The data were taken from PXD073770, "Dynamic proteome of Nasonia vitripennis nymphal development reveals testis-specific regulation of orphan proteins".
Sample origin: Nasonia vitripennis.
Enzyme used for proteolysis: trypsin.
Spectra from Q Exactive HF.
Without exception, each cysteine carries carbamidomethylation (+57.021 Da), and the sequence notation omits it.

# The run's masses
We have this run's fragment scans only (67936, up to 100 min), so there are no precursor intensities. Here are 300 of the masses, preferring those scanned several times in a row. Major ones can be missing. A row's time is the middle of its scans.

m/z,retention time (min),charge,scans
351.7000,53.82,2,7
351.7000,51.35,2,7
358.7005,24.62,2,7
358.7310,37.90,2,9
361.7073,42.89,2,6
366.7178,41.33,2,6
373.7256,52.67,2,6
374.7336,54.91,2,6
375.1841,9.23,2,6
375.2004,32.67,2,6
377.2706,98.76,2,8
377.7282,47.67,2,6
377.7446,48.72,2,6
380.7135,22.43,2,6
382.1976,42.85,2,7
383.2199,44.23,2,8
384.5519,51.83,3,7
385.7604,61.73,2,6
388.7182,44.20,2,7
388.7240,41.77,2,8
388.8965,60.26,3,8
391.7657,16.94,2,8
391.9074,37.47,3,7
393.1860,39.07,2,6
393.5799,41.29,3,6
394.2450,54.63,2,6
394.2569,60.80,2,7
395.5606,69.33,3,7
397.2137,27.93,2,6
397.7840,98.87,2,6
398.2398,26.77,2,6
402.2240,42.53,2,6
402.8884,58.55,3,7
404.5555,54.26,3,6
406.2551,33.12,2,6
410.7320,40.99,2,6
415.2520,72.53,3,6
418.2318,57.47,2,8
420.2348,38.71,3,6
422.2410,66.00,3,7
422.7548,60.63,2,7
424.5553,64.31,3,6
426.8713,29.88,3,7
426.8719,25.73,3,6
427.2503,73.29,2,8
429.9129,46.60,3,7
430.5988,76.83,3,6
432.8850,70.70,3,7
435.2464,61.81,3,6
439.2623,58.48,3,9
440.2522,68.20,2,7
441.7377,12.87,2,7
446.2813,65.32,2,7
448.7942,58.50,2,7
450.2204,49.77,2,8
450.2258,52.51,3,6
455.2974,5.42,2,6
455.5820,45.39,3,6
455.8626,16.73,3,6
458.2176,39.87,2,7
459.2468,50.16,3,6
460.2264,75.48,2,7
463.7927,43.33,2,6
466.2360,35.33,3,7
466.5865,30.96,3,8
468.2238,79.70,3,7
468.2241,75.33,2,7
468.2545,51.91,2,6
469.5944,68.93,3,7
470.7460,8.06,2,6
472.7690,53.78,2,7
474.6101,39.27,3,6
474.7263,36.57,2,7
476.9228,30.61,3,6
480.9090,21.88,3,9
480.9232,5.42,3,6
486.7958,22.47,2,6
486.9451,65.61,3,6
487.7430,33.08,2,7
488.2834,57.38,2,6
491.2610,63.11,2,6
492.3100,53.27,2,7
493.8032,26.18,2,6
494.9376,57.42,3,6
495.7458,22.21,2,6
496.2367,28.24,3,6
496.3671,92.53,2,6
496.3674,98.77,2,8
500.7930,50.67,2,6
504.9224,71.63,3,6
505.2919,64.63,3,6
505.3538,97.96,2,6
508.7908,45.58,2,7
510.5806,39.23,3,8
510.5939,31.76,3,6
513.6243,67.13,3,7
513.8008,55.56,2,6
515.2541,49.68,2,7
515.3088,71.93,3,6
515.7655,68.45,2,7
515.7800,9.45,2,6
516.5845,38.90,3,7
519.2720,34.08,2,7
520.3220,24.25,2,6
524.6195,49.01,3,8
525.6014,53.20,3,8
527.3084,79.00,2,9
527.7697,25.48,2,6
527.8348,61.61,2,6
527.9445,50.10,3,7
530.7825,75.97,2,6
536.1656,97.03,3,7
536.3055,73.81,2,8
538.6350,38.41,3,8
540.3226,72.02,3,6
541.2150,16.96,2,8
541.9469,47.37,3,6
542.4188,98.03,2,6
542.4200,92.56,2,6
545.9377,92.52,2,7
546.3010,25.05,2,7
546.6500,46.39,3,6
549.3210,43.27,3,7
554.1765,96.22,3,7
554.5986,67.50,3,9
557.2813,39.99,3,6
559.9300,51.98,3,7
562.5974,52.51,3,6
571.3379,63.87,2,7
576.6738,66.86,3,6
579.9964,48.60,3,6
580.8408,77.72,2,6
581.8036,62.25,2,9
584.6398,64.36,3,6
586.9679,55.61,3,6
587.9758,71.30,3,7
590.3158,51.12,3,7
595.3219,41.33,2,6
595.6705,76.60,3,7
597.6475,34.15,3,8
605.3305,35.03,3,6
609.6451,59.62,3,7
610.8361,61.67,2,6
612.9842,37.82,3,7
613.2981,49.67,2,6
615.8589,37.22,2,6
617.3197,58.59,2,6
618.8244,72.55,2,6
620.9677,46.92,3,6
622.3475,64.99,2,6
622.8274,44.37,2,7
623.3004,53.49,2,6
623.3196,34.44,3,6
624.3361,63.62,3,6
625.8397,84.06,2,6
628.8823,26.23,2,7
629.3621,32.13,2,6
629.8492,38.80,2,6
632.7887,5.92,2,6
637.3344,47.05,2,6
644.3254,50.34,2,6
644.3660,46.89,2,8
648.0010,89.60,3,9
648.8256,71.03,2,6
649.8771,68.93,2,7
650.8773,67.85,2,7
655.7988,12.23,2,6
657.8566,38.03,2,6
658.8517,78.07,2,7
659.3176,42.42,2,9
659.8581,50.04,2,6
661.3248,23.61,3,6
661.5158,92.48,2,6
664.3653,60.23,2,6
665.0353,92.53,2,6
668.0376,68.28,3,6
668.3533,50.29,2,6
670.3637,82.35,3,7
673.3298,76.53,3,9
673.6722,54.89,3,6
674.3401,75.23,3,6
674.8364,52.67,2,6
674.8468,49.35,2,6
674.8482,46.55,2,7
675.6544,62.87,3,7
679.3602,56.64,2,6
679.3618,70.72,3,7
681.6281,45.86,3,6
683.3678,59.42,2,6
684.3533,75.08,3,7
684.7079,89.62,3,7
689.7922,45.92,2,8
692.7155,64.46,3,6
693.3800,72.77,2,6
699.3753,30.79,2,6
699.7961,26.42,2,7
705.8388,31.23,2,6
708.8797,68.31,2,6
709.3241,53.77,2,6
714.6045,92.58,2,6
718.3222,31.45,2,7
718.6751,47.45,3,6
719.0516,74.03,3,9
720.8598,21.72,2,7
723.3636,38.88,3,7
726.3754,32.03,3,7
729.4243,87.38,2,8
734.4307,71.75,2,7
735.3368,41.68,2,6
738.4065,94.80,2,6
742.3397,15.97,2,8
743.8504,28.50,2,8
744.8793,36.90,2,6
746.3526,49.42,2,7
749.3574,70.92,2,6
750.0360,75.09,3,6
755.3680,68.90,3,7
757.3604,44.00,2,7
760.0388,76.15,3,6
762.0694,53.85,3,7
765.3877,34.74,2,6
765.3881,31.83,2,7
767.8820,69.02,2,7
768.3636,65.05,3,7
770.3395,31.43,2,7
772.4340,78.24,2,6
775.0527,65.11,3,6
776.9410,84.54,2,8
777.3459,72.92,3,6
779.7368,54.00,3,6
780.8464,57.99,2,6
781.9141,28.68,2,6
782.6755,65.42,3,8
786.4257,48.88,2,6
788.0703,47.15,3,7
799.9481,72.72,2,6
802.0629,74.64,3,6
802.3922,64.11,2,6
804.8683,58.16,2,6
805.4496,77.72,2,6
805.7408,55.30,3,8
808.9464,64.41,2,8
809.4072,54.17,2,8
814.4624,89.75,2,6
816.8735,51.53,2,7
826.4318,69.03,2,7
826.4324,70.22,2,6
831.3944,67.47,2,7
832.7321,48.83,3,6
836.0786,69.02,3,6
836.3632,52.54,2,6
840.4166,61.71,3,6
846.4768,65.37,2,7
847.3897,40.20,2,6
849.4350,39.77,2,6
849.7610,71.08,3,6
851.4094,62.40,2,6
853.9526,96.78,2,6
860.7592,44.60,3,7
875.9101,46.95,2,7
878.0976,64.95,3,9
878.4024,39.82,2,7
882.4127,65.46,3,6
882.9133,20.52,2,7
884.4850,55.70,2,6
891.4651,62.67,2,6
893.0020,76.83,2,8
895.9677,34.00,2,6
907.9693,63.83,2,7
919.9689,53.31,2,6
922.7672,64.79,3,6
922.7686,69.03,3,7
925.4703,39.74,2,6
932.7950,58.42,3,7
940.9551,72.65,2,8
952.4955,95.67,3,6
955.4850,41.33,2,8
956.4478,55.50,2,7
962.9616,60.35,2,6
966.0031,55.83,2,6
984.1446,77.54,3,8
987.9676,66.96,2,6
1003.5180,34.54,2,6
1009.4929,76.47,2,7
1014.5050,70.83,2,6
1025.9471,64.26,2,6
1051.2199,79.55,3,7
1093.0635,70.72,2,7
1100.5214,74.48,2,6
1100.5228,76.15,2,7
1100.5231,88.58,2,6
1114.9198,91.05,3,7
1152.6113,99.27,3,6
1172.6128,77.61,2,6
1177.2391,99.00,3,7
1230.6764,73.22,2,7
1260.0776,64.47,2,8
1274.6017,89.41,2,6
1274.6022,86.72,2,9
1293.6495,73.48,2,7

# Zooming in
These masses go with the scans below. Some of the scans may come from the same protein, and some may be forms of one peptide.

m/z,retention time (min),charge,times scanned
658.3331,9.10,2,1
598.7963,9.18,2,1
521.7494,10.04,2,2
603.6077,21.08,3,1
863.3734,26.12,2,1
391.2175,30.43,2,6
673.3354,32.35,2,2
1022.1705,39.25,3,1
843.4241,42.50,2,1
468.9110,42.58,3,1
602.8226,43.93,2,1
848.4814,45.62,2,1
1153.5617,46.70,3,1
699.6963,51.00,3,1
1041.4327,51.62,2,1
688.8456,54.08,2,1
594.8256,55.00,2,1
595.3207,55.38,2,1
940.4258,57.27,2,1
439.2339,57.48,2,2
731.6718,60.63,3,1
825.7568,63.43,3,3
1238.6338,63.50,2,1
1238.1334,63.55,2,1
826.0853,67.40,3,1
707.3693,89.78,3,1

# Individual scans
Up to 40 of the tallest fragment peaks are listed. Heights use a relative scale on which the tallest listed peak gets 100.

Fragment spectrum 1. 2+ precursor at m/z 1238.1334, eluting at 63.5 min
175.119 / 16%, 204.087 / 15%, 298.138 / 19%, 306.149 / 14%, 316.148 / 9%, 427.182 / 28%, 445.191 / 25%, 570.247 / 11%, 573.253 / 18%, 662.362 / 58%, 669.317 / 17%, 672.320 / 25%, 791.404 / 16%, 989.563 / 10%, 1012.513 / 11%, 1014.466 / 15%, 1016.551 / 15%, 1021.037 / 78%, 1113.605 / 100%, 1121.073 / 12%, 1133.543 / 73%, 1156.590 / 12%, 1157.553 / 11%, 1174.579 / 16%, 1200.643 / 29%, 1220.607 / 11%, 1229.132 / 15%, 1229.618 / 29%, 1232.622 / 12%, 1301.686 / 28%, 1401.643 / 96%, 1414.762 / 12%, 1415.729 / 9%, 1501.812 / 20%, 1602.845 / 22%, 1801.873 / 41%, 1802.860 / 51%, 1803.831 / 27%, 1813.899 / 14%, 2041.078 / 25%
Sequence: YAAEPNGGLTSLTSPPKEPSFGVR
Assignment confidence: very high, 99%
Protein: NADH dehydrogenase [ubiquinone] flavoprotein 2, mitochondrial (100115243, A0A7M6UG73)
Labelled peaks: y1+ +R (175.119) | y6+ (662.362) | y7+ +E (791.404) | y9+ +PK (1016.551) | y10+ +P (1113.605) | y11+ +S (1200.643) | y12+ +T (1301.686) | y13+ +L (1414.762) | y14+ +S (1501.812) | y15+ +T (1602.845) | y20+ (2041.078) | y20++ (1021.037) | y22++ +AE (1121.073) | y23++ +A (1156.590) | b3+ +YAA (306.149) | b12+ (1174.579) | b18+ (1813.899) | y20-NH3++ (1012.513) | b12-NH3+ (1157.553) | precursor-H2O++ (1229.132) | precursor-NH3++ (1229.618) | internal AEP (298.138)

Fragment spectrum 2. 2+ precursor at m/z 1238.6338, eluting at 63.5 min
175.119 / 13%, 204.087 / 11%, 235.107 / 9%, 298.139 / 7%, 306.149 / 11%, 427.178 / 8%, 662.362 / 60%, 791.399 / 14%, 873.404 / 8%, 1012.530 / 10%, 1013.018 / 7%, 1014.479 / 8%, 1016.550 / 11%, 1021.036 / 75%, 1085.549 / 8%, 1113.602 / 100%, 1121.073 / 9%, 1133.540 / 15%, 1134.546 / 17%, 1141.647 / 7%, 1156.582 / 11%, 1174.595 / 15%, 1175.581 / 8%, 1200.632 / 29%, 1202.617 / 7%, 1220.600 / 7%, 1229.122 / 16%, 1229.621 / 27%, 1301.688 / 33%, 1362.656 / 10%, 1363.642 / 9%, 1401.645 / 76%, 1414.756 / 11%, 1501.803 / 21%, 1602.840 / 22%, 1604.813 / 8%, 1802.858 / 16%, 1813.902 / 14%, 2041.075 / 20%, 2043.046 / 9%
Sequence: YAAEPNGGLTSLTSPPKEPSFGVR with an M+1 precursor
Assignment confidence: very high, 99%
Protein: NADH dehydrogenase [ubiquinone] flavoprotein 2, mitochondrial (100115243, A0A7M6UG73)
Labelled peaks: y1+ +R (175.119) | y6+ (662.362) | y7+ +E (791.399) | y9+ +PK (1016.550) | y10+ +P (1113.602) | y11+ +S (1200.632) | y12+ +T (1301.688) | y13+ +L (1414.756) | y14+ +S (1501.803) | y15+ +T (1602.840) | y20+ (2041.075) | y20++ (1021.036) | y21++ +E (1085.549) | y22++ +A (1121.073) | y23++ +A (1156.582) | b2+ +YA (235.107) | b3+ +A (306.149) | b9+ (873.404) | b12+ +TSL (1174.595) | b14+ +TS (1362.656) | b18+ (1813.902) | y20-NH3++ (1012.530) | precursor-H2O++ (1229.122) | precursor-NH3++ (1229.621) | internal AEP (298.139)

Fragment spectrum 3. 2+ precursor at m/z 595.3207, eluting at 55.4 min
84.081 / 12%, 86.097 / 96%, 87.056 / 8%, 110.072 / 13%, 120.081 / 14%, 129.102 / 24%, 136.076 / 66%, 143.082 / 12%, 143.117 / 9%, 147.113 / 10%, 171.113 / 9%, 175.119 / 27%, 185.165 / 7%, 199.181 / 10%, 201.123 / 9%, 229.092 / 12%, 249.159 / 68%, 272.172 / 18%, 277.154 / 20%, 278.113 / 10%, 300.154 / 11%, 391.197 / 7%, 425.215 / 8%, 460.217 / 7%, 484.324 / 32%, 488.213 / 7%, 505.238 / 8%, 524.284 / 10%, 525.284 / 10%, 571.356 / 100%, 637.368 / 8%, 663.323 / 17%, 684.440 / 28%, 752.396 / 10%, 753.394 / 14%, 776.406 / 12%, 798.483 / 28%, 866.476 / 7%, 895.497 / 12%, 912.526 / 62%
Sequence: VAEILGVSNMR with an M+1 precursor
Assignment confidence: moderate, 65%
Next best: anything else (very low, 35%)
Protein: NADH dehydrogenase [ubiquinone] flavoprotein 2, mitochondrial (100115243, A0A7M6UG73), if the peptide is right
Labelled peaks: y1+ +R (175.119) | y6+ (663.323) | y7+ +L (776.406) | b2+ +VA (171.113) | b3+ +E (300.154) | a2+ (143.117) | immonium L/I (86.097) | immonium N (87.056)

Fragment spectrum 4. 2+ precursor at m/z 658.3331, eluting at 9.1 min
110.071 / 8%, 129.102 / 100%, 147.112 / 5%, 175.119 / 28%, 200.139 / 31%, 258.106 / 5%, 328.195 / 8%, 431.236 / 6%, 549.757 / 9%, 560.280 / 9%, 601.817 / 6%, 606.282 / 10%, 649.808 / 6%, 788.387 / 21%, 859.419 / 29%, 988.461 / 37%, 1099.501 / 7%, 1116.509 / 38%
Sequence: AKQEAEVEQQR
Assignment confidence: very high, 99%
Protein: GYF domain-containing protein (A0A7M7G3J2)
Labelled peaks: y1+ +R (175.119) | y3+ +QQ (431.236) | y4+ +E (560.280) | y6+ +EV (788.387) | y7+ +A (859.419) | y8+ +E (988.461) | y9+ +Q (1116.509) | b2+ +AK (200.139) | b3+ +Q (328.195) | y9-NH3+ (1099.501) | y9-H2O++ (549.757) | precursor-NH3++ (649.808) | internal QE (258.106)

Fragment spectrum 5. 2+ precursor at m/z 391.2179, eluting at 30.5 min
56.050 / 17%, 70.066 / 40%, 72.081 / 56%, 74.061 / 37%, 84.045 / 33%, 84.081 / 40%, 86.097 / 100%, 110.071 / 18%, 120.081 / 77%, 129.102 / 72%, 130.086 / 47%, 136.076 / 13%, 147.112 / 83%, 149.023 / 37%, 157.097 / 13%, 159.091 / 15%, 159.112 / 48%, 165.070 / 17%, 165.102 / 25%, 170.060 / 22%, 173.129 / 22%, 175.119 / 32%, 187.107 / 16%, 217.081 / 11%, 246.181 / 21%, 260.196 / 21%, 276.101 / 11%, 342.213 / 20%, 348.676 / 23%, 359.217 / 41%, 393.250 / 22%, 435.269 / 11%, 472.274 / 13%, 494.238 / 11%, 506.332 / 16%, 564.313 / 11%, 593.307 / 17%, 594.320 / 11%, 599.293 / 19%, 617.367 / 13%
Sequence: not identified

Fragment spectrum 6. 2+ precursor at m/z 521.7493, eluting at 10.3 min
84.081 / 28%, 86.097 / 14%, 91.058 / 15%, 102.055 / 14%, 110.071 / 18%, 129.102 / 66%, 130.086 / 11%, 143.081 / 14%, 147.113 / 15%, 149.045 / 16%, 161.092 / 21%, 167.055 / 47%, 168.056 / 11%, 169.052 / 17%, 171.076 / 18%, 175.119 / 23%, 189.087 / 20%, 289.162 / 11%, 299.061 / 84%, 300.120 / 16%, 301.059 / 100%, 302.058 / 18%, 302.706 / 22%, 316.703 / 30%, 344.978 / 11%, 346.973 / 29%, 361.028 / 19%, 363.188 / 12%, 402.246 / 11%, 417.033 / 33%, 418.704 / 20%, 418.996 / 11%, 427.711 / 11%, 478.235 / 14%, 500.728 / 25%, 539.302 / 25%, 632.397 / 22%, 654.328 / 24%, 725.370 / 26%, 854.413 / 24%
Sequence: STEADHLNR
Assignment confidence: very high, 99%
Protein: GYF domain-containing protein (A0A7M7G3J2)
Labelled peaks: y1+ +R (175.119) | y2+ +N (289.162) | y3+ +L (402.246) | y4+ +H (539.302) | y5+ +D (654.328) | y6+ +A (725.370) | y6++ (363.188) | y7+ +E (854.413) | y7++ (427.711) | y8++ +T (478.235) | b2+ +ST (189.087) | y7-H2O++ (418.704) | b2-H2O+ (171.076) | b3-H2O+ (300.120) | a2+ (161.092) | immonium L/I (86.097) | immonium E (102.055) | immonium H (110.071)

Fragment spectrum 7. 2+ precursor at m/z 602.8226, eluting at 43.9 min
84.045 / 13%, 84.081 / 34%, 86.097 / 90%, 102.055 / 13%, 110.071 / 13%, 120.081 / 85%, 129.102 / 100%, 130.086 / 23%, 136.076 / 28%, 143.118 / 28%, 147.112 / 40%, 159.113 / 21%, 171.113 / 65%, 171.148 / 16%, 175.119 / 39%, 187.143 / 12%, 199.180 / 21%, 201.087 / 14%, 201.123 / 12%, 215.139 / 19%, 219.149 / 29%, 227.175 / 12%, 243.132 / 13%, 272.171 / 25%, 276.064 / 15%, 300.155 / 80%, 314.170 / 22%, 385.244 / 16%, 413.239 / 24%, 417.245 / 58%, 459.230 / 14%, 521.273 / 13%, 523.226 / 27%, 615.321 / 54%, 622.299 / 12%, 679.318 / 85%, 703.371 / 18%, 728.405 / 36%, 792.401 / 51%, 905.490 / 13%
Sequence: VAEILGVSNM(ox)R
Assignment confidence: very high, 99%
Protein: NADH dehydrogenase [ubiquinone] flavoprotein 2, mitochondrial (100115243, A0A7M6UG73)
Labelled peaks: y1+ +R (175.119) | y4+ +SNM(ox) (523.226) | y5+ +V (622.299) | y6+ +G (679.318) | y7+ +L (792.401) | y8+ +I (905.490) | b2+ +VA (171.113) | b3+ +E (300.155) | b4+ +I (413.239) | y4-CH4SO+ (459.230) | y6-CH4SO+ (615.321) | y7-CH4SO+ (728.405) | a2+ (143.118) | a4+ (385.244) | internal AEI (314.170) | immonium E-H2O (84.045) | immonium L/I (86.097) | immonium E (102.055)

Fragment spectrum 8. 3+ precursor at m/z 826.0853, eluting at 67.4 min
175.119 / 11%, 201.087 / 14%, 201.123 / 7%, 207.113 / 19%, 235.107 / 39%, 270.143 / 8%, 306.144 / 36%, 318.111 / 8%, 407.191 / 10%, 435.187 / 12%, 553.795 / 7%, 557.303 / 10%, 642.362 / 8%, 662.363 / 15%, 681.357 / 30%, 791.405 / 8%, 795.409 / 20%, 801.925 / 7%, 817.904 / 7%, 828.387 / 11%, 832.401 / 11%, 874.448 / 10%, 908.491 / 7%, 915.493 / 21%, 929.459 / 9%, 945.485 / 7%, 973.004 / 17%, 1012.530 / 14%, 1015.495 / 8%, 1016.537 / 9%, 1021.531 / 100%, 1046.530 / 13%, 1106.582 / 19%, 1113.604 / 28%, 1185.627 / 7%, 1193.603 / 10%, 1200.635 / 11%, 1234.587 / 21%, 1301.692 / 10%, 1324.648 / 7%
Against scan 1, this peptide measures about 0.98 Da heavier. Shared peaks include that scan's b3+, y1+, y6+, y7+, y10+, y11+ and y12+. Moved by the same mass, divided by the ion's charge: that scan's y20++ to 1021.531.
Sequence: YAAEPN(deam)GGLTSLTSPPKEPSFGVR
Assignment confidence: very high, 98%
Protein: NADH dehydrogenase [ubiquinone] flavoprotein 2, mitochondrial (100115243, A0A7M6UG73)
Labelled peaks: y1+ +R (175.119) | y6+ (662.363) | y7+ +E (791.405) | y10+ +PPK (1113.604) | y10++ (557.303) | y11+ +S (1200.635) | y12+ +T (1301.692) | y15++ +TSL (801.925) | y18++ +GGL (915.493) | y19++ +N(deam) (973.004) | y20++ +P (1021.531) | b2+ +YA (235.107) | b3+ +A (306.144) | b4+ +E (435.187) | y20-H2O++ (1012.530) | a2+ (207.113) | a4+ (407.191) | internal AE (201.087) | internal SL (201.123)

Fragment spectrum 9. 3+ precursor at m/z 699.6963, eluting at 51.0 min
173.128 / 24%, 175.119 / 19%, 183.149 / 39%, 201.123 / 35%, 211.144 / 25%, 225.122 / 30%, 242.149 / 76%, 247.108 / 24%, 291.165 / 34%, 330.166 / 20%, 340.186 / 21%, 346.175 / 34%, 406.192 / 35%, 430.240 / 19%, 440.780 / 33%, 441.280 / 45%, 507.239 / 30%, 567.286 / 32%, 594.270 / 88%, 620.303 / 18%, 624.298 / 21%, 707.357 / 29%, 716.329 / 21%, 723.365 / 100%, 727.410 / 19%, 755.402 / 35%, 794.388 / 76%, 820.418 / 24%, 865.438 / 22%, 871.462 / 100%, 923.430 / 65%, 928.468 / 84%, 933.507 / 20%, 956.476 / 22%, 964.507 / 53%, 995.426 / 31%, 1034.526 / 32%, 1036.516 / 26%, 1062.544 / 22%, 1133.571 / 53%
Sequence: unidentified

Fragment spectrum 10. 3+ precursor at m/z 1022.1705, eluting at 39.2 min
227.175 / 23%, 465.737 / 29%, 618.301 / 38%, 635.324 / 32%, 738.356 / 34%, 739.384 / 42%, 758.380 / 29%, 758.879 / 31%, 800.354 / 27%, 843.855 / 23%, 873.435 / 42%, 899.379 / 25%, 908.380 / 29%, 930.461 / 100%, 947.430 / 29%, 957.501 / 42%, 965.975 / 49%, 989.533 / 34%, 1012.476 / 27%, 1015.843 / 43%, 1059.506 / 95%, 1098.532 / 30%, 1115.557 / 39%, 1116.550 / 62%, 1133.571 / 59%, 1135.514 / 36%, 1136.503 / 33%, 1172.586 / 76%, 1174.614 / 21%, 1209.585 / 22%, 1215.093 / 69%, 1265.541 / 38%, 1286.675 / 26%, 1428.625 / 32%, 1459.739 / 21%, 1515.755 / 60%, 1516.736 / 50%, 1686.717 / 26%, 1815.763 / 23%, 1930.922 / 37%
Sequence: QLQHQPSQSVPTSADSSIIEGPTEDKQR with an M+1 precursor
Assignment confidence: high, 90%
Protein: GYF domain-containing protein (A0A7M7G3J2)
Labelled peaks: y7+ (873.435) | y8+ +G (930.461) | y8++ (465.737) | y9+ +E (1059.506) | y10+ +I (1172.586) | y13+ +SSI (1459.739) | y18+ (1930.922) | y18++ (965.975) | y23++ (1215.093) | b5+ (635.324) | b10+ (1133.571) | y6-H2O+ (758.380) | b5-NH3+ (618.301) | b10-H2O+ (1115.557) | b10-NH3+ (1116.550) | precursor-H2O+++ (1015.843) | internal II (227.175)

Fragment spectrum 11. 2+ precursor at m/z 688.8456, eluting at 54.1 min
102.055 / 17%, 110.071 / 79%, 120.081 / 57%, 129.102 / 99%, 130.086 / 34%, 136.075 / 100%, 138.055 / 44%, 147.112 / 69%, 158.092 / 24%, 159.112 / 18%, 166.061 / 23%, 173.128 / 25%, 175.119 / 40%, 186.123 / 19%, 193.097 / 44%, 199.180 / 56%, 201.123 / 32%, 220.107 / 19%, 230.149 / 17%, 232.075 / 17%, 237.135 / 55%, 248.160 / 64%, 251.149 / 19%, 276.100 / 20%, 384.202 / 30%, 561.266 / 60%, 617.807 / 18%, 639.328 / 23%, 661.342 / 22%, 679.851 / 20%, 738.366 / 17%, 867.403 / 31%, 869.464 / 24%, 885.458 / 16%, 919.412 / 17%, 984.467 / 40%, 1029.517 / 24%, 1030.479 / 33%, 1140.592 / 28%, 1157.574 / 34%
Sequence: AALHDMVEYVTK
Assignment confidence: very high, 99%
Protein: Dynein axonemal light chain 1 (A0A7M7TDH8)
Labelled peaks: y1+ +K (147.112) | y2+ +T (248.160) | y5+ +EYV (639.328) | y8+ +DMV (984.467) | y9++ +H (561.266) | y10++ +L (617.807) | b7+ (738.366) | b8+ +E (867.403) | b9+ +Y (1030.479) | y1-H2O+ (129.102) | y1-NH3+ (130.086) | y2-H2O+ (230.149) | precursor-H2O++ (679.851) | internal VT-CO (173.128) | internal VT (201.123) | internal LH (251.149) | immonium E (102.055) | immonium H (110.071) | immonium Y (136.075)

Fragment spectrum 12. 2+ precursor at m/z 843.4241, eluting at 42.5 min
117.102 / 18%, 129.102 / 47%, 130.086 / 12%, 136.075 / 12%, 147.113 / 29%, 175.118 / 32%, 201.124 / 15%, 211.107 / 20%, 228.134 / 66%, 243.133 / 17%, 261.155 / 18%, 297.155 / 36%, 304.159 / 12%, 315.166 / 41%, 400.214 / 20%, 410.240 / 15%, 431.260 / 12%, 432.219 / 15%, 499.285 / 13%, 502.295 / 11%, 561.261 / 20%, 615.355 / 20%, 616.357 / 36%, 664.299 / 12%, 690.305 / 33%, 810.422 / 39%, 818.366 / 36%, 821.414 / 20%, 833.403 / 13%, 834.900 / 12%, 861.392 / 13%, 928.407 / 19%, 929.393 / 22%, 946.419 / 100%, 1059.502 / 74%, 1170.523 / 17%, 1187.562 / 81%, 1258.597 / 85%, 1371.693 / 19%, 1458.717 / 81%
Sequence: VQSLAQIQQEEQER
Assignment confidence: very high, 99%
Protein: GYF domain-containing protein (A0A7M7G3J2)
Labelled peaks: y1+ +R (175.118) | y2+ +E (304.159) | y3+ +Q (432.219) | y4+ +E (561.261) | y5+ +E (690.305) | y6+ +Q (818.366) | y7+ +Q (946.419) | y8+ +I (1059.502) | y9+ +Q (1187.562) | y10+ +A (1258.597) | y11+ +L (1371.693) | y12+ +S (1458.717) | b2+ +VQ (228.134) | b3+ +S (315.166) | b5+ +LA (499.285) | y7-H2O+ (928.407) | y7-NH3+ (929.393) | b2-NH3+ (211.107) | b3-H2O+ (297.155) | b4-H2O+ (410.240) | internal SL (201.124)

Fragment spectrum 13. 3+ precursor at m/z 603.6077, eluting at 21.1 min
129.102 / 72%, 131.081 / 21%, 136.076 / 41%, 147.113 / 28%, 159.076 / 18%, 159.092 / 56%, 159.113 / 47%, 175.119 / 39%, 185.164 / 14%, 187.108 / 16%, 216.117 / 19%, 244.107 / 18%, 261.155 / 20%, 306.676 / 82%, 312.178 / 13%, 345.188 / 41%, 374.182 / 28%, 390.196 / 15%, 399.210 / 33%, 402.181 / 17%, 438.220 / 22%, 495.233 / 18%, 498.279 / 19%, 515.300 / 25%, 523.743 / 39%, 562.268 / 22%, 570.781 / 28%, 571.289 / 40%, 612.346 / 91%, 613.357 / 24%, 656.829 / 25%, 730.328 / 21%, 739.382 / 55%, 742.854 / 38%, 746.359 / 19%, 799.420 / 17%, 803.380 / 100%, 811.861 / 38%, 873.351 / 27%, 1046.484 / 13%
Sequence: SVYSSESKDQYTSAEK
Assignment confidence: low, 60%
Next best: anything else (low, 40%)
Protein: GYF domain-containing protein (A0A7M7G3J2), if the peptide is right
Labelled peaks: y1+ +K (147.113) | y13++ (730.328) | y14++ +Y (811.861) | b2+ +SV (187.108) | y1-H2O+ (129.102) | a2+ (159.113) | immonium Y (136.076)
Probable second peptide in the scan: SAGWGTM(ox)VSHR, 2+, precursor 602.78. Ions: b2+ (159.076) | y1+ (175.119) | y2+ (312.178) | y3+ (399.210) | y4+ (498.279) | y6+ (746.359) | y7+ (803.380) | y9+ (1046.484)

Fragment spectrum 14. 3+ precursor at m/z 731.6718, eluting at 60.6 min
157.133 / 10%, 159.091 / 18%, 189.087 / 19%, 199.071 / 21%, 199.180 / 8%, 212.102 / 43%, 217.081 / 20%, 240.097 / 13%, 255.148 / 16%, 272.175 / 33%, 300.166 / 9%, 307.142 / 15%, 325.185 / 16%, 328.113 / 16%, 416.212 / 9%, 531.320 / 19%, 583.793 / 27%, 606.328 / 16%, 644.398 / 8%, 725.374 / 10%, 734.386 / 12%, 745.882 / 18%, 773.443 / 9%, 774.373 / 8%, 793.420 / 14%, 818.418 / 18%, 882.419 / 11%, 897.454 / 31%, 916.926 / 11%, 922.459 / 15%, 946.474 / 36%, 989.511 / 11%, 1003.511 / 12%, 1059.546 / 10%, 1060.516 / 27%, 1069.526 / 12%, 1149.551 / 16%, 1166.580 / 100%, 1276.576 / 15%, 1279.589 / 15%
Sequence: DTEQDNPNIPFEFDAANKK
Assignment confidence: high, 90%
Protein: NADH dehydrogenase [ubiquinone] flavoprotein 2, mitochondrial (100115243, A0A7M6UG73)
Labelled peaks: y5+ (531.320) | y7+ +FD (793.420) | y8+ +E (922.459) | y9+ +F (1069.526) | y10+ +P (1166.580) | y10++ (583.793) | y13++ +PNI (745.882) | b2+ +DT (217.081) | y10-NH3+ (1149.551) | b2-H2O+ (199.071) | b3-H2O+ (328.113) | a2+ (189.087) | internal PNI (325.185)

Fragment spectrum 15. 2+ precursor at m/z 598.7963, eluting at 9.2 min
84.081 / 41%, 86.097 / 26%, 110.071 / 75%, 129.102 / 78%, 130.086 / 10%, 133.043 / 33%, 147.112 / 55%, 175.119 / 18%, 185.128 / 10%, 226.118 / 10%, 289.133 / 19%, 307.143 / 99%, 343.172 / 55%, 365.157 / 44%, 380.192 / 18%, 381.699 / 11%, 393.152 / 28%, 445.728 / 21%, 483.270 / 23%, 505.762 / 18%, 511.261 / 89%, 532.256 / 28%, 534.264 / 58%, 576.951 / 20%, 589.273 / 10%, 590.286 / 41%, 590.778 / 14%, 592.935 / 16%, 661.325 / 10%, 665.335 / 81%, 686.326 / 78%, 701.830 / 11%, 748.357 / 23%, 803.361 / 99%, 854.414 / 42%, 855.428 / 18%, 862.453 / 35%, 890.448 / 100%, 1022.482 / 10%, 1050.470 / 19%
Sequence: GERPAPGPQCK
Assignment confidence: very high, 99%
Protein: NADH dehydrogenase [ubiquinone] flavoprotein 2, mitochondrial (100115243, A0A7M6UG73)
Labelled peaks: y1+ +K (147.112) | y2+ +C (307.143) | y4+ +PQ (532.256) | y5+ +G (589.273) | y6+ +P (686.326) | y8+ +PA (854.414) | y9++ +R (505.762) | b3+ +GER (343.172) | b5+ +PA (511.261) | b7+ +PG (665.335) | b8++ +P (381.699) | b9+ +Q (890.448) | b9++ (445.728) | b10+ +C (1050.470) | y1-H2O+ (129.102) | y1-NH3+ (130.086) | y2-H2O+ (289.133) | a5+ (483.270) | a9+ (862.453) | a10+ (1022.482) | precursor-NH3++ (590.286) | internal PQ (226.118) | internal PGPQ (380.192) | immonium K-NH3 (84.081) | immonium C(cam) (133.043)

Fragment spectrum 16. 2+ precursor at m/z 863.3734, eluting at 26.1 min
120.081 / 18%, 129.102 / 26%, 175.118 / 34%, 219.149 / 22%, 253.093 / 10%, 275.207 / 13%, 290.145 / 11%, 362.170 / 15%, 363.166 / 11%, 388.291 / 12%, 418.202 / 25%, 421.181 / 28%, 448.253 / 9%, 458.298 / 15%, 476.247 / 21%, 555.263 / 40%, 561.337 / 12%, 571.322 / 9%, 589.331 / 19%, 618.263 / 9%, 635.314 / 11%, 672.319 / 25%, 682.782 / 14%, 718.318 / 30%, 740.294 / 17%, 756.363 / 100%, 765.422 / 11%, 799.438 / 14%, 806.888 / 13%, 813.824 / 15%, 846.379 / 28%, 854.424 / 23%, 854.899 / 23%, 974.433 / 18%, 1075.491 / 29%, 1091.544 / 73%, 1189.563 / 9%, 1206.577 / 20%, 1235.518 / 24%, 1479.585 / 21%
Sequence: VFDECTQQYHQDR
Assignment confidence: high, 90%
Protein: Dynein axonemal light chain 1 (A0A7M7TDH8)
Labelled peaks: y1+ +R (175.118) | y2+ +D (290.145) | y3+ +Q (418.202) | y4+ +H (555.263) | y5+ +Y (718.318) | y6+ +Q (846.379) | y7+ +Q (974.433) | y8+ +T (1075.491) | y9+ +C (1235.518) | y9++ (618.263) | y10++ +E (682.782) | y11+ +D (1479.585) | y11++ (740.294) | y12++ +F (813.824) | b3+ +VFD (362.170) | a2+ (219.149) | immonium F (120.081)

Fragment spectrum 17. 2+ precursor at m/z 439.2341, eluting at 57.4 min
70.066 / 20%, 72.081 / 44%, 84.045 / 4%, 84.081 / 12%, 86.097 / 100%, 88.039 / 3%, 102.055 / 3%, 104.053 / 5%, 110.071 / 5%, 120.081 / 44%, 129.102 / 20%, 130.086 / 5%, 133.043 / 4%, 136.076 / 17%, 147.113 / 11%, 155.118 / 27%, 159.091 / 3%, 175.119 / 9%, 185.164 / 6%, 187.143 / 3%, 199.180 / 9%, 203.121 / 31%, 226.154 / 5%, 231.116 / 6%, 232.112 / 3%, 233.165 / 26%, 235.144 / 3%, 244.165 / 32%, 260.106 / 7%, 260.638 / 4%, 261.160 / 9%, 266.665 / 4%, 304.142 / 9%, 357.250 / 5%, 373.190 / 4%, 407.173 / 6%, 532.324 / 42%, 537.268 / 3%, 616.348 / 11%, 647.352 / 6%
Sequence: VMDPLFR
Assignment confidence: high, 90%
Protein: Dynein axonemal light chain 1 (A0A7M7TDH8)
Labelled peaks: y1+ +R (175.119) | y4+ +PLF (532.324) | y4++ (266.665) | y5+ +D (647.352) | b2+ +VM (231.116) | a2+ (203.121) | internal LF-CO (233.165) | internal LF (261.160) | immonium P (70.066) | immonium V (72.081) | immonium L/I (86.097) | immonium D (88.039) | immonium M (104.053) | immonium F (120.081)

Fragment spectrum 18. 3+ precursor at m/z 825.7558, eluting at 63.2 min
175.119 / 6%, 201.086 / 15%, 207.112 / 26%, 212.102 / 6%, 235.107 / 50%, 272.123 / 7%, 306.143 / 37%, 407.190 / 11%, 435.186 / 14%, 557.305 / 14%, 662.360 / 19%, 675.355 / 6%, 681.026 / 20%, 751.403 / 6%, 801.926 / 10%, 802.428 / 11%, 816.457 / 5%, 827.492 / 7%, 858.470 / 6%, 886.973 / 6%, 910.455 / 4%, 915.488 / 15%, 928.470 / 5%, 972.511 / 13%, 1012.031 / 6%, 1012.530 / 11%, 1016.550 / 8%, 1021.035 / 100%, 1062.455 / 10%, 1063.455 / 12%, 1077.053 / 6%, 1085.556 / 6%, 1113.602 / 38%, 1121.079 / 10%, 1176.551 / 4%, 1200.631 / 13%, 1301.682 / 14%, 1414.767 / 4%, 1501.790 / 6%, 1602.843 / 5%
Same neutral mass as scan 1, in a different charge state and at about the same time. The peaks in common include scan 1's y10+, y11+, y12+, y13+, y14+, y15+, y20++ and y22++.
Sequence: YAAEPNGGLTSLTSPPKEPSFGVR
Assignment confidence: very high, 99%
Protein: NADH dehydrogenase [ubiquinone] flavoprotein 2, mitochondrial (100115243, A0A7M6UG73)
Labelled peaks: y1+ +R (175.119) | y6+ (662.360) | y9+ +PKE (1016.550) | y10+ +P (1113.602) | y10++ (557.305) | y11+ +S (1200.631) | y12+ +T (1301.682) | y13+ +L (1414.767) | y14+ +S (1501.790) | y14++ (751.403) | y15+ +T (1602.843) | y15++ (801.926) | y16++ +L (858.470) | y17++ +G (886.973) | y18++ +G (915.488) | y19++ +N (972.511) | y20++ +P (1021.035) | y21++ +E (1085.556) | y22++ +A (1121.079) | b2+ +YA (235.107) | b3+ +A (306.143) | b4+ +E (435.186) | y20-H2O++ (1012.031) | y20-NH3++ (1012.530) | y21-NH3++ (1077.053) | a2+ (207.112) | a4+ (407.190) | internal AE (201.086) | internal PN (212.102) | internal AAE (272.123) | y15++ isotope (802.428)

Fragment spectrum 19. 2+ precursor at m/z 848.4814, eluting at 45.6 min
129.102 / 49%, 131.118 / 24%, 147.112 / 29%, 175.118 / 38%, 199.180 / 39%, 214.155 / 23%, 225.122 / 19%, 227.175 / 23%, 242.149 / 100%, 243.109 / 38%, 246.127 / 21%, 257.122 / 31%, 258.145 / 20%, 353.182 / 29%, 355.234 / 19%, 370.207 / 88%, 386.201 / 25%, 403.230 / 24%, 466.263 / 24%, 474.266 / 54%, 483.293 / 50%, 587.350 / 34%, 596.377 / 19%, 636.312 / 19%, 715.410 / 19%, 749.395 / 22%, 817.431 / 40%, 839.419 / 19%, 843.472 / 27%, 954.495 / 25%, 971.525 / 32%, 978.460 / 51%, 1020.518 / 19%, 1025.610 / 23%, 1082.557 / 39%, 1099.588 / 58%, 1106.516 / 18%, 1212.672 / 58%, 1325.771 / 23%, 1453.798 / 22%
Sequence: LQQLLQQQQLAQQK with an M+1 precursor
Assignment confidence: very high, 99%
Protein: GYF domain-containing protein (A0A7M7G3J2)
Labelled peaks: y1+ +K (147.112) | y3+ +QQ (403.230) | y4+ +A (474.266) | y5+ +L (587.350) | y6+ +Q (715.410) | y7+ +Q (843.472) | y8+ +Q (971.525) | y9+ +Q (1099.588) | y10+ +L (1212.672) | y12+ +QL (1453.798) | b2+ +LQ (242.149) | b3+ +Q (370.207) | b4+ +L (483.293) | b5+ +L (596.377) | y1-H2O+ (129.102) | y2-NH3+ (258.145) | y3-NH3+ (386.201) | y8-NH3+ (954.495) | y9-NH3+ (1082.557) | b2-NH3+ (225.122) | b3-NH3+ (353.182) | b4-NH3+ (466.263) | a2+ (214.155) | internal LL-CO (199.180) | internal LL (227.175) | internal QQ (257.122) | internal QLL (355.234)

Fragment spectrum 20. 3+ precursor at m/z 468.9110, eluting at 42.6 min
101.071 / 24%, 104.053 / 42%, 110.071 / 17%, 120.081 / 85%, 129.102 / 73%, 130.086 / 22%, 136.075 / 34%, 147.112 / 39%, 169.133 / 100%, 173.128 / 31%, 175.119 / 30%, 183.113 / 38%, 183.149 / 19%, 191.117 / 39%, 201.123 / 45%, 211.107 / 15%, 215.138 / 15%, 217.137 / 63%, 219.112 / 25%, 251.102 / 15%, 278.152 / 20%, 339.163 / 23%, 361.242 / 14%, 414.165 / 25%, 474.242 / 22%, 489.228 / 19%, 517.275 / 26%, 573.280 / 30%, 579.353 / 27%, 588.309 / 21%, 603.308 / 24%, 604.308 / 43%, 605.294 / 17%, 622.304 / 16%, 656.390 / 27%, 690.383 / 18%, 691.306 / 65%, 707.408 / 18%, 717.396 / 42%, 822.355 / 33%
Sequence: QHGWLPISAMHK
Assignment confidence: high, 90%
Protein: NADH dehydrogenase [ubiquinone] flavoprotein 2, mitochondrial (100115243, A0A7M6UG73)
Labelled peaks: y1+ +K (147.112) | y5+ (573.280) | b5+ (622.304) | y1-H2O+ (129.102) | y1-NH3+ (130.086) | b5-H2O+ (604.308) | b5-NH3+ (605.294) | a1+ (101.071) | immonium M (104.053) | immonium H (110.071)

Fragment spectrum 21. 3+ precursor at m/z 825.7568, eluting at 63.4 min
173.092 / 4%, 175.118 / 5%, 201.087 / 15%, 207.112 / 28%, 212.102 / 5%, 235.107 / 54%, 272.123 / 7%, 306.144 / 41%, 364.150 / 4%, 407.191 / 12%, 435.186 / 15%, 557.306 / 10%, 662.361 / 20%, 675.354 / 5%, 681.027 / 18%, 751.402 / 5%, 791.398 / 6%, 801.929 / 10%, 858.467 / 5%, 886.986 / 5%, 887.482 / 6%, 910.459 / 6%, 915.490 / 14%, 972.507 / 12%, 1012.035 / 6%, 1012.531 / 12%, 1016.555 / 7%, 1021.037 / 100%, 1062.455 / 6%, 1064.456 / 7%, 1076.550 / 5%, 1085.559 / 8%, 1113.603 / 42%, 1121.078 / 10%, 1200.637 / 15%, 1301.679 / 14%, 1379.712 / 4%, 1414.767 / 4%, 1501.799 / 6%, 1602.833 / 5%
Same precursor as scan 18 and at about the same time. The peaks in common include scan 18's y15++, y16++, y17++, y18++, y19++, y20++, y21++ and y22++.
Sequence: YAAEPNGGLTSLTSPPKEPSFGVR
Assignment confidence: very high, 99%
Protein: NADH dehydrogenase [ubiquinone] flavoprotein 2, mitochondrial (100115243, A0A7M6UG73)
Labelled peaks: y1+ +R (175.118) | y6+ (662.361) | y7+ +E (791.398) | y9+ +PK (1016.555) | y10+ +P (1113.603) | y10++ (557.306) | y11+ +S (1200.637) | y12+ +T (1301.679) | y13+ +L (1414.767) | y14+ +S (1501.799) | y14++ (751.402) | y15+ +T (1602.833) | y15++ (801.929) | y16++ +L (858.467) | y17++ +G (886.986) | y18++ +G (915.490) | y19++ +N (972.507) | y20++ +P (1021.037) | y21++ +E (1085.559) | y22++ +A (1121.078) | b2+ +YA (235.107) | b3+ +A (306.144) | b4+ +E (435.186) | y20-H2O++ (1012.035) | y20-NH3++ (1012.531) | y21-H2O++ (1076.550) | a2+ (207.112) | a4+ (407.191) | internal AE-CO (173.092) | internal AE (201.087) | internal PN (212.102) | internal AAE (272.123) | y17++ isotope (887.482)

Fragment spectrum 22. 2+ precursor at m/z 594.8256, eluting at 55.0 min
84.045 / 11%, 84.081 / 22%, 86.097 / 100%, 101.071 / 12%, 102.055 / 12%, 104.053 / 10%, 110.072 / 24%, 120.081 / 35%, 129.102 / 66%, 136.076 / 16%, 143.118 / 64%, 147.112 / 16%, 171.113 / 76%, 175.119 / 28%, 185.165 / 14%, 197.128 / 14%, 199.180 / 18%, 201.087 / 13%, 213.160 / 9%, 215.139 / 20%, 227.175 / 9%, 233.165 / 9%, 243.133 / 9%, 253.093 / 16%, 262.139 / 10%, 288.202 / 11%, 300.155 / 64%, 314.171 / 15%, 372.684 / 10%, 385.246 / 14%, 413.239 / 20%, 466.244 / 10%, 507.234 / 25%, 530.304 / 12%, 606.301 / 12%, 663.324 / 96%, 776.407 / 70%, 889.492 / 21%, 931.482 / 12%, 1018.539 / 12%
Relative to scan 7, the neutral mass is about 15.99 Da lighter. Shared peaks include scan 7's b2+, b3+, b4+ and y1+. Shifted by that mass: scan 7's y4+ to 507.234, y5+ to 606.301, y6+ to 663.324, y7+ to 776.407, y8+ to 889.492.
Sequence: VAEILGVSNMR
Assignment confidence: very high, 99%
Protein: NADH dehydrogenase [ubiquinone] flavoprotein 2, mitochondrial (100115243, A0A7M6UG73)
Labelled peaks: y1+ +R (175.119) | y4+ +SNM (507.234) | y5+ +V (606.301) | y6+ +G (663.324) | y7+ +L (776.407) | y8+ +I (889.492) | y9+ +E (1018.539) | b2+ +VA (171.113) | b3+ +E (300.155) | b4+ +I (413.239) | a2+ (143.118) | a4+ (385.246) | internal IL-CO (199.180) | internal AE (201.087) | internal EI-CO (215.139) | internal IL (227.175) | internal EI (243.133) | internal AEI (314.171) | immonium E-H2O (84.045) | immonium L/I (86.097) | immonium E (102.055) | immonium M (104.053)

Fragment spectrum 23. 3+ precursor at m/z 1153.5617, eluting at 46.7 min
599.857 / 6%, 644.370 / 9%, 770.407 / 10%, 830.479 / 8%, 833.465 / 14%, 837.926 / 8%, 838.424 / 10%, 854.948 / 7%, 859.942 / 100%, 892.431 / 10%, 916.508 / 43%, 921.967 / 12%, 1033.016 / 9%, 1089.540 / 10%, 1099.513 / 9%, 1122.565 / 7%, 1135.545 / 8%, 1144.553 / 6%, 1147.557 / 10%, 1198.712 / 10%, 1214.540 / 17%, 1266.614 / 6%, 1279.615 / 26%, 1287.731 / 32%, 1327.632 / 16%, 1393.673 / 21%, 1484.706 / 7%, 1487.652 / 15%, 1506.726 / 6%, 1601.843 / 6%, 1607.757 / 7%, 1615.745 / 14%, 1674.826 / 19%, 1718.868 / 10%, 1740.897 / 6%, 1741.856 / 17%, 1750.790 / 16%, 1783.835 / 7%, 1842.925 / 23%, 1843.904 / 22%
Sequence: SSQRPQTQADDLCKPAPAINPNTSTEFQEVK with an M+1 precursor
Assignment confidence: high, 90%
Protein: GYF domain-containing protein (A0A7M7G3J2)
Labelled peaks: y11+ (1279.615) | y12+ +N (1393.673) | y13+ +I (1506.726) | y15+ +PA (1674.826) | y15++ (837.926) | y17+ +PA (1842.925) | y17++ (921.967) | y20++ +LCK (1122.565) | b10+ (1099.513) | b11+ +D (1214.540) | b12+ +L (1327.632) | b13+ +C (1487.652) | b14+ +K (1615.745) | b16+ +PA (1783.835) | b16++ (892.431) | b19++ +PAI (1033.016) | precursor-NH3+++ (1147.557) | y15++ isotope (838.424)

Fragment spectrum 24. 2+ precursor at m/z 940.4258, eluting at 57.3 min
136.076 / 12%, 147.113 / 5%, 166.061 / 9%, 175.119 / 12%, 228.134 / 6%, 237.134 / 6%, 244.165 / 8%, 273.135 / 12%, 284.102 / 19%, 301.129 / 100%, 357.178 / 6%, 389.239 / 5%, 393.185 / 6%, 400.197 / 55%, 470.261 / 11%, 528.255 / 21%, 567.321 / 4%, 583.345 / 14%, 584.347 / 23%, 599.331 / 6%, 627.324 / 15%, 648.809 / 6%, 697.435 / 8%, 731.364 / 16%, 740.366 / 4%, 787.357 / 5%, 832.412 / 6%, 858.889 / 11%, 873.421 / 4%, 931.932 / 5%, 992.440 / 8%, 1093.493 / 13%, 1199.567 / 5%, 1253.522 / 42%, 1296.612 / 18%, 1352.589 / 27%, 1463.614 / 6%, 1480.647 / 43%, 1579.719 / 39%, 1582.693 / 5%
Sequence: YHVQVCTCTPCWLR
Assignment confidence: very high, 99%
Protein: NADH dehydrogenase [ubiquinone] flavoprotein 2, mitochondrial (100115243, A0A7M6UG73)
Labelled peaks: y1+ +R (175.119) | y5+ (731.364) | y6+ +T (832.412) | y7+ +C (992.440) | y8+ +T (1093.493) | y9+ +C (1253.522) | y10+ +V (1352.589) | y11+ +Q (1480.647) | y12+ +V (1579.719) | y13++ +H (858.889) | b2+ +YH (301.129) | b3+ +V (400.197) | b4+ +Q (528.255) | b5+ +V (627.324) | b6+ +C (787.357) | y11-NH3+ (1463.614) | a2+ (273.135) | a5+ (599.331) | internal VQ (228.134) | internal HV (237.134) | immonium Y (136.076)

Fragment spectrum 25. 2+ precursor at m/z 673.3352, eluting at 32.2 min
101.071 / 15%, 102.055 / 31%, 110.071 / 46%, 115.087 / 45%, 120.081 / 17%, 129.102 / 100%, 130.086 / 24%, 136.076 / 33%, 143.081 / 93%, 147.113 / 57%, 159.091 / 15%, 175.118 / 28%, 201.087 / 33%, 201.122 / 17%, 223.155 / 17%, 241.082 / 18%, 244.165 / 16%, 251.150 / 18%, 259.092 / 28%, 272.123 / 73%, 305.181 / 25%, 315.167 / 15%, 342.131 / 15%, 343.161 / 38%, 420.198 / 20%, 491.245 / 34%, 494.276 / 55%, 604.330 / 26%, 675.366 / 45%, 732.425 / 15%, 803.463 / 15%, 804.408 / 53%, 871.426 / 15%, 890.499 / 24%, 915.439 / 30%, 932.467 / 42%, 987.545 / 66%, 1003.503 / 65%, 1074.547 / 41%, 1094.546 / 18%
Sequence: AAEAAQEALADSAK
Assignment confidence: very high, 99%
Protein: GYF domain-containing protein (A0A7M7G3J2)
Labelled peaks: y1+ +K (147.113) | y3+ +SA (305.181) | y5+ +AD (491.245) | y6+ +L (604.330) | y7+ +A (675.366) | y8+ +E (804.408) | y9+ +Q (932.467) | y10+ +A (1003.503) | y11+ +A (1074.547) | b2+ +AA (143.081) | b3+ +E (272.123) | b4+ +A (343.161) | y1-H2O+ (129.102) | y1-NH3+ (130.086) | y2-NH3+ (201.122) | y9-NH3+ (915.439) | a2+ (115.087) | a4+ (315.167) | internal AE (201.087) | immonium Q (101.071) | immonium E (102.055)
Probable second peptide in the scan: EETPSAAQIATTK, 2+, precursor 673.84. Ions: b2+ (259.092) | y7+ (732.425) | y8+ (803.463) | y9+ (890.499) | y10+ (987.545)

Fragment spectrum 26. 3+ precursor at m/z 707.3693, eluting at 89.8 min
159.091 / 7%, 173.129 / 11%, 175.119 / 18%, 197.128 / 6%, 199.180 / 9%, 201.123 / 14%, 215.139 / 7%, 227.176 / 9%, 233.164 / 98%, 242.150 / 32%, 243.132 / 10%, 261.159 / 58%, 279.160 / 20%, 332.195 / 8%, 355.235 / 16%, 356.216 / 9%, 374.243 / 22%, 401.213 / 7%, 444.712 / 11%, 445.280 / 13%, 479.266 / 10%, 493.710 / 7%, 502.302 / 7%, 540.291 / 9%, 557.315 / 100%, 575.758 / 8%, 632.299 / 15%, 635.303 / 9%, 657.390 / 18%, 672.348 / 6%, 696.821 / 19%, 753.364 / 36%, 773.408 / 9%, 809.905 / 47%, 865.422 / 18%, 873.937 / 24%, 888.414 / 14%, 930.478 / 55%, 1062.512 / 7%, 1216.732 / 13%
Sequence: FILQLLELFDSEDPRER
Assignment confidence: very high, 99%
Protein: Dynein axonemal light chain 1 (A0A7M7TDH8)
Labelled peaks: y1+ +R (175.119) | y4+ +PRE (557.315) | y4++ (279.160) | y5+ +D (672.348) | y7+ +SE (888.414) | y7++ (444.712) | y9++ +FD (575.758) | y10++ +L (632.299) | y11++ +E (696.821) | y12++ +L (753.364) | y13++ +L (809.905) | y14++ +Q (873.937) | y15++ +L (930.478) | b2+ +FI (261.159) | b3+ +L (374.243) | b4+ +Q (502.302) | y4-NH3+ (540.291) | y8-NH3++ (493.710) | y14-NH3++ (865.422) | a2+ (233.164) | internal IL-CO (199.180) | internal LE-CO (215.139) | internal IL (227.176) | internal LQ (242.150) | internal LE (243.132) | internal ILQ (355.235) | internal LLE (356.216)

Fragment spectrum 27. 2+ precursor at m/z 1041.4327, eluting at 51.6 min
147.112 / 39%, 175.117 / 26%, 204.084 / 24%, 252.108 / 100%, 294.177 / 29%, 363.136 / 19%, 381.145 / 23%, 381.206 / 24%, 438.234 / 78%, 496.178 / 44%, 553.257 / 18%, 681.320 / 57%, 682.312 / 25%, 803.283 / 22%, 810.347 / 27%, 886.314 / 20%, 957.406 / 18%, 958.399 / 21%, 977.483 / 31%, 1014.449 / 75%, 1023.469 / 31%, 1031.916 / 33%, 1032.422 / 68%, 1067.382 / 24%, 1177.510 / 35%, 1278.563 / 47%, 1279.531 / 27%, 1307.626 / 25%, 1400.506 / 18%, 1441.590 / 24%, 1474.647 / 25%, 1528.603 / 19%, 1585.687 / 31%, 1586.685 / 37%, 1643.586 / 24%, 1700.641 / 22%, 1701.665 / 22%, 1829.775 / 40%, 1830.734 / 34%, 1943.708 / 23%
Sequence: HNEDGSYTYGFEGADGSFK with an M+1 precursor
Assignment confidence: very high, 99%
Protein: Uncharacterized protein (A0A7M7HIP3)
Labelled peaks: y1+ +K (147.112) | y2+ +F (294.177) | y3+ +S (381.206) | y4+ +G (438.234) | y5+ +D (553.257) | y7+ +GA (681.320) | y8+ +E (810.347) | y10+ +GF (1014.449) | y11+ +Y (1177.510) | y12+ +T (1278.563) | y15+ +GSY (1585.687) | y17+ +ED (1829.775) | b2+ +HN (252.108) | b3+ +E (381.145) | b4+ +D (496.178) | b7+ +GSY (803.283) | b14+ (1528.603) | b16+ +DG (1700.641) | b3-H2O+ (363.136) | precursor-H2O++ (1031.916) | precursor-NH3++ (1032.422) | y15+ isotope (1586.685)

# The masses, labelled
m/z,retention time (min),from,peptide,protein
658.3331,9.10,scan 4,AKQEAEVEQQR,GYF domain-containing protein (A0A7M7G3J2)
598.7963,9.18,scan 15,GERPAPGPQCK,"NADH dehydrogenase [ubiquinone] flavoprotein 2, mitochondrial (A0A7M6UG73)"
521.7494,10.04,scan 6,STEADHLNR,GYF domain-containing protein (A0A7M7G3J2)
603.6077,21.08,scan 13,SVYSSESKDQYTSAEK (uncertain),"GYF domain-containing protein (A0A7M7G3J2), if the peptide is right"
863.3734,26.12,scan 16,VFDECTQQYHQDR,Dynein axonemal light chain 1 (A0A7M7TDH8)
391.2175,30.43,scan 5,unassigned,-
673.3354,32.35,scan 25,AAEAAQEALADSAK,GYF domain-containing protein (A0A7M7G3J2)
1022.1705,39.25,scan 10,QLQHQPSQSVPTSADSSIIEGPTEDKQR with an M+1 precursor,GYF domain-containing protein (A0A7M7G3J2)
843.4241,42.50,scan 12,VQSLAQIQQEEQER,GYF domain-containing protein (A0A7M7G3J2)
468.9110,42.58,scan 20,QHGWLPISAMHK,"NADH dehydrogenase [ubiquinone] flavoprotein 2, mitochondrial (A0A7M6UG73)"
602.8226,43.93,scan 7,VAEILGVSNM(ox)R,"NADH dehydrogenase [ubiquinone] flavoprotein 2, mitochondrial (A0A7M6UG73)"
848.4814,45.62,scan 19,LQQLLQQQQLAQQK with an M+1 precursor,GYF domain-containing protein (A0A7M7G3J2)
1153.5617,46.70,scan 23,SSQRPQTQADDLCKPAPAINPNTSTEFQEVK with an M+1 precursor,GYF domain-containing protein (A0A7M7G3J2)
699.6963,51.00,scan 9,unassigned,-
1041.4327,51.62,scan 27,HNEDGSYTYGFEGADGSFK with an M+1 precursor,Uncharacterized protein (A0A7M7HIP3)
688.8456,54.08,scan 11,AALHDMVEYVTK,Dynein axonemal light chain 1 (A0A7M7TDH8)
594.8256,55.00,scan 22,VAEILGVSNMR,"NADH dehydrogenase [ubiquinone] flavoprotein 2, mitochondrial (A0A7M6UG73)"
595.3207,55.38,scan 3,VAEILGVSNMR with an M+1 precursor (uncertain),"NADH dehydrogenase [ubiquinone] flavoprotein 2, mitochondrial (A0A7M6UG73), if the peptide is right"
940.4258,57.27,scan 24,YHVQVCTCTPCWLR,"NADH dehydrogenase [ubiquinone] flavoprotein 2, mitochondrial (A0A7M6UG73)"
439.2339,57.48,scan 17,VMDPLFR,Dynein axonemal light chain 1 (A0A7M7TDH8)
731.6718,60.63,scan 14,DTEQDNPNIPFEFDAANKK,"NADH dehydrogenase [ubiquinone] flavoprotein 2, mitochondrial (A0A7M6UG73)"
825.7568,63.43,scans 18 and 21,YAAEPNGGLTSLTSPPKEPSFGVR,"NADH dehydrogenase [ubiquinone] flavoprotein 2, mitochondrial (A0A7M6UG73)"
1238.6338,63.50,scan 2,YAAEPNGGLTSLTSPPKEPSFGVR with an M+1 precursor,"NADH dehydrogenase [ubiquinone] flavoprotein 2, mitochondrial (A0A7M6UG73)"
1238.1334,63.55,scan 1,YAAEPNGGLTSLTSPPKEPSFGVR,"NADH dehydrogenase [ubiquinone] flavoprotein 2, mitochondrial (A0A7M6UG73)"
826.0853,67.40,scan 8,YAAEPN(deam)GGLTSLTSPPKEPSFGVR,"NADH dehydrogenase [ubiquinone] flavoprotein 2, mitochondrial (A0A7M6UG73)"
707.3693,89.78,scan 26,FILQLLELFDSEDPRER,Dynein axonemal light chain 1 (A0A7M7TDH8)

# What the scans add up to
- Scans 1, 2, 7, 8, 14, 15, 18, 20, 21, 22 and 24: 6 peptides of NADH dehydrogenase [ubiquinone] flavoprotein 2, mitochondrial (100115243, A0A7M6UG73). These scans cover residues 36-54, 82-104, 123-136, 204-214 and 217-240 of its 243 residues. Scan 3 may belong here too.
- Scans 4, 6, 10, 12, 19, 23 and 25: 7 peptides of GYF domain-containing protein (A0A7M7G3J2). These scans cover residues 509-545, 983-993, 1191-1218, 1237-1250 and 1467-1497 of its 1538 residues. Scan 13 may belong here too.
- Scans 11, 16, 17 and 26: 4 peptides of Dynein axonemal light chain 1 (A0A7M7TDH8). These scans cover residues 115-126, 207-223, 367-373 and 448-460 of its 722 residues.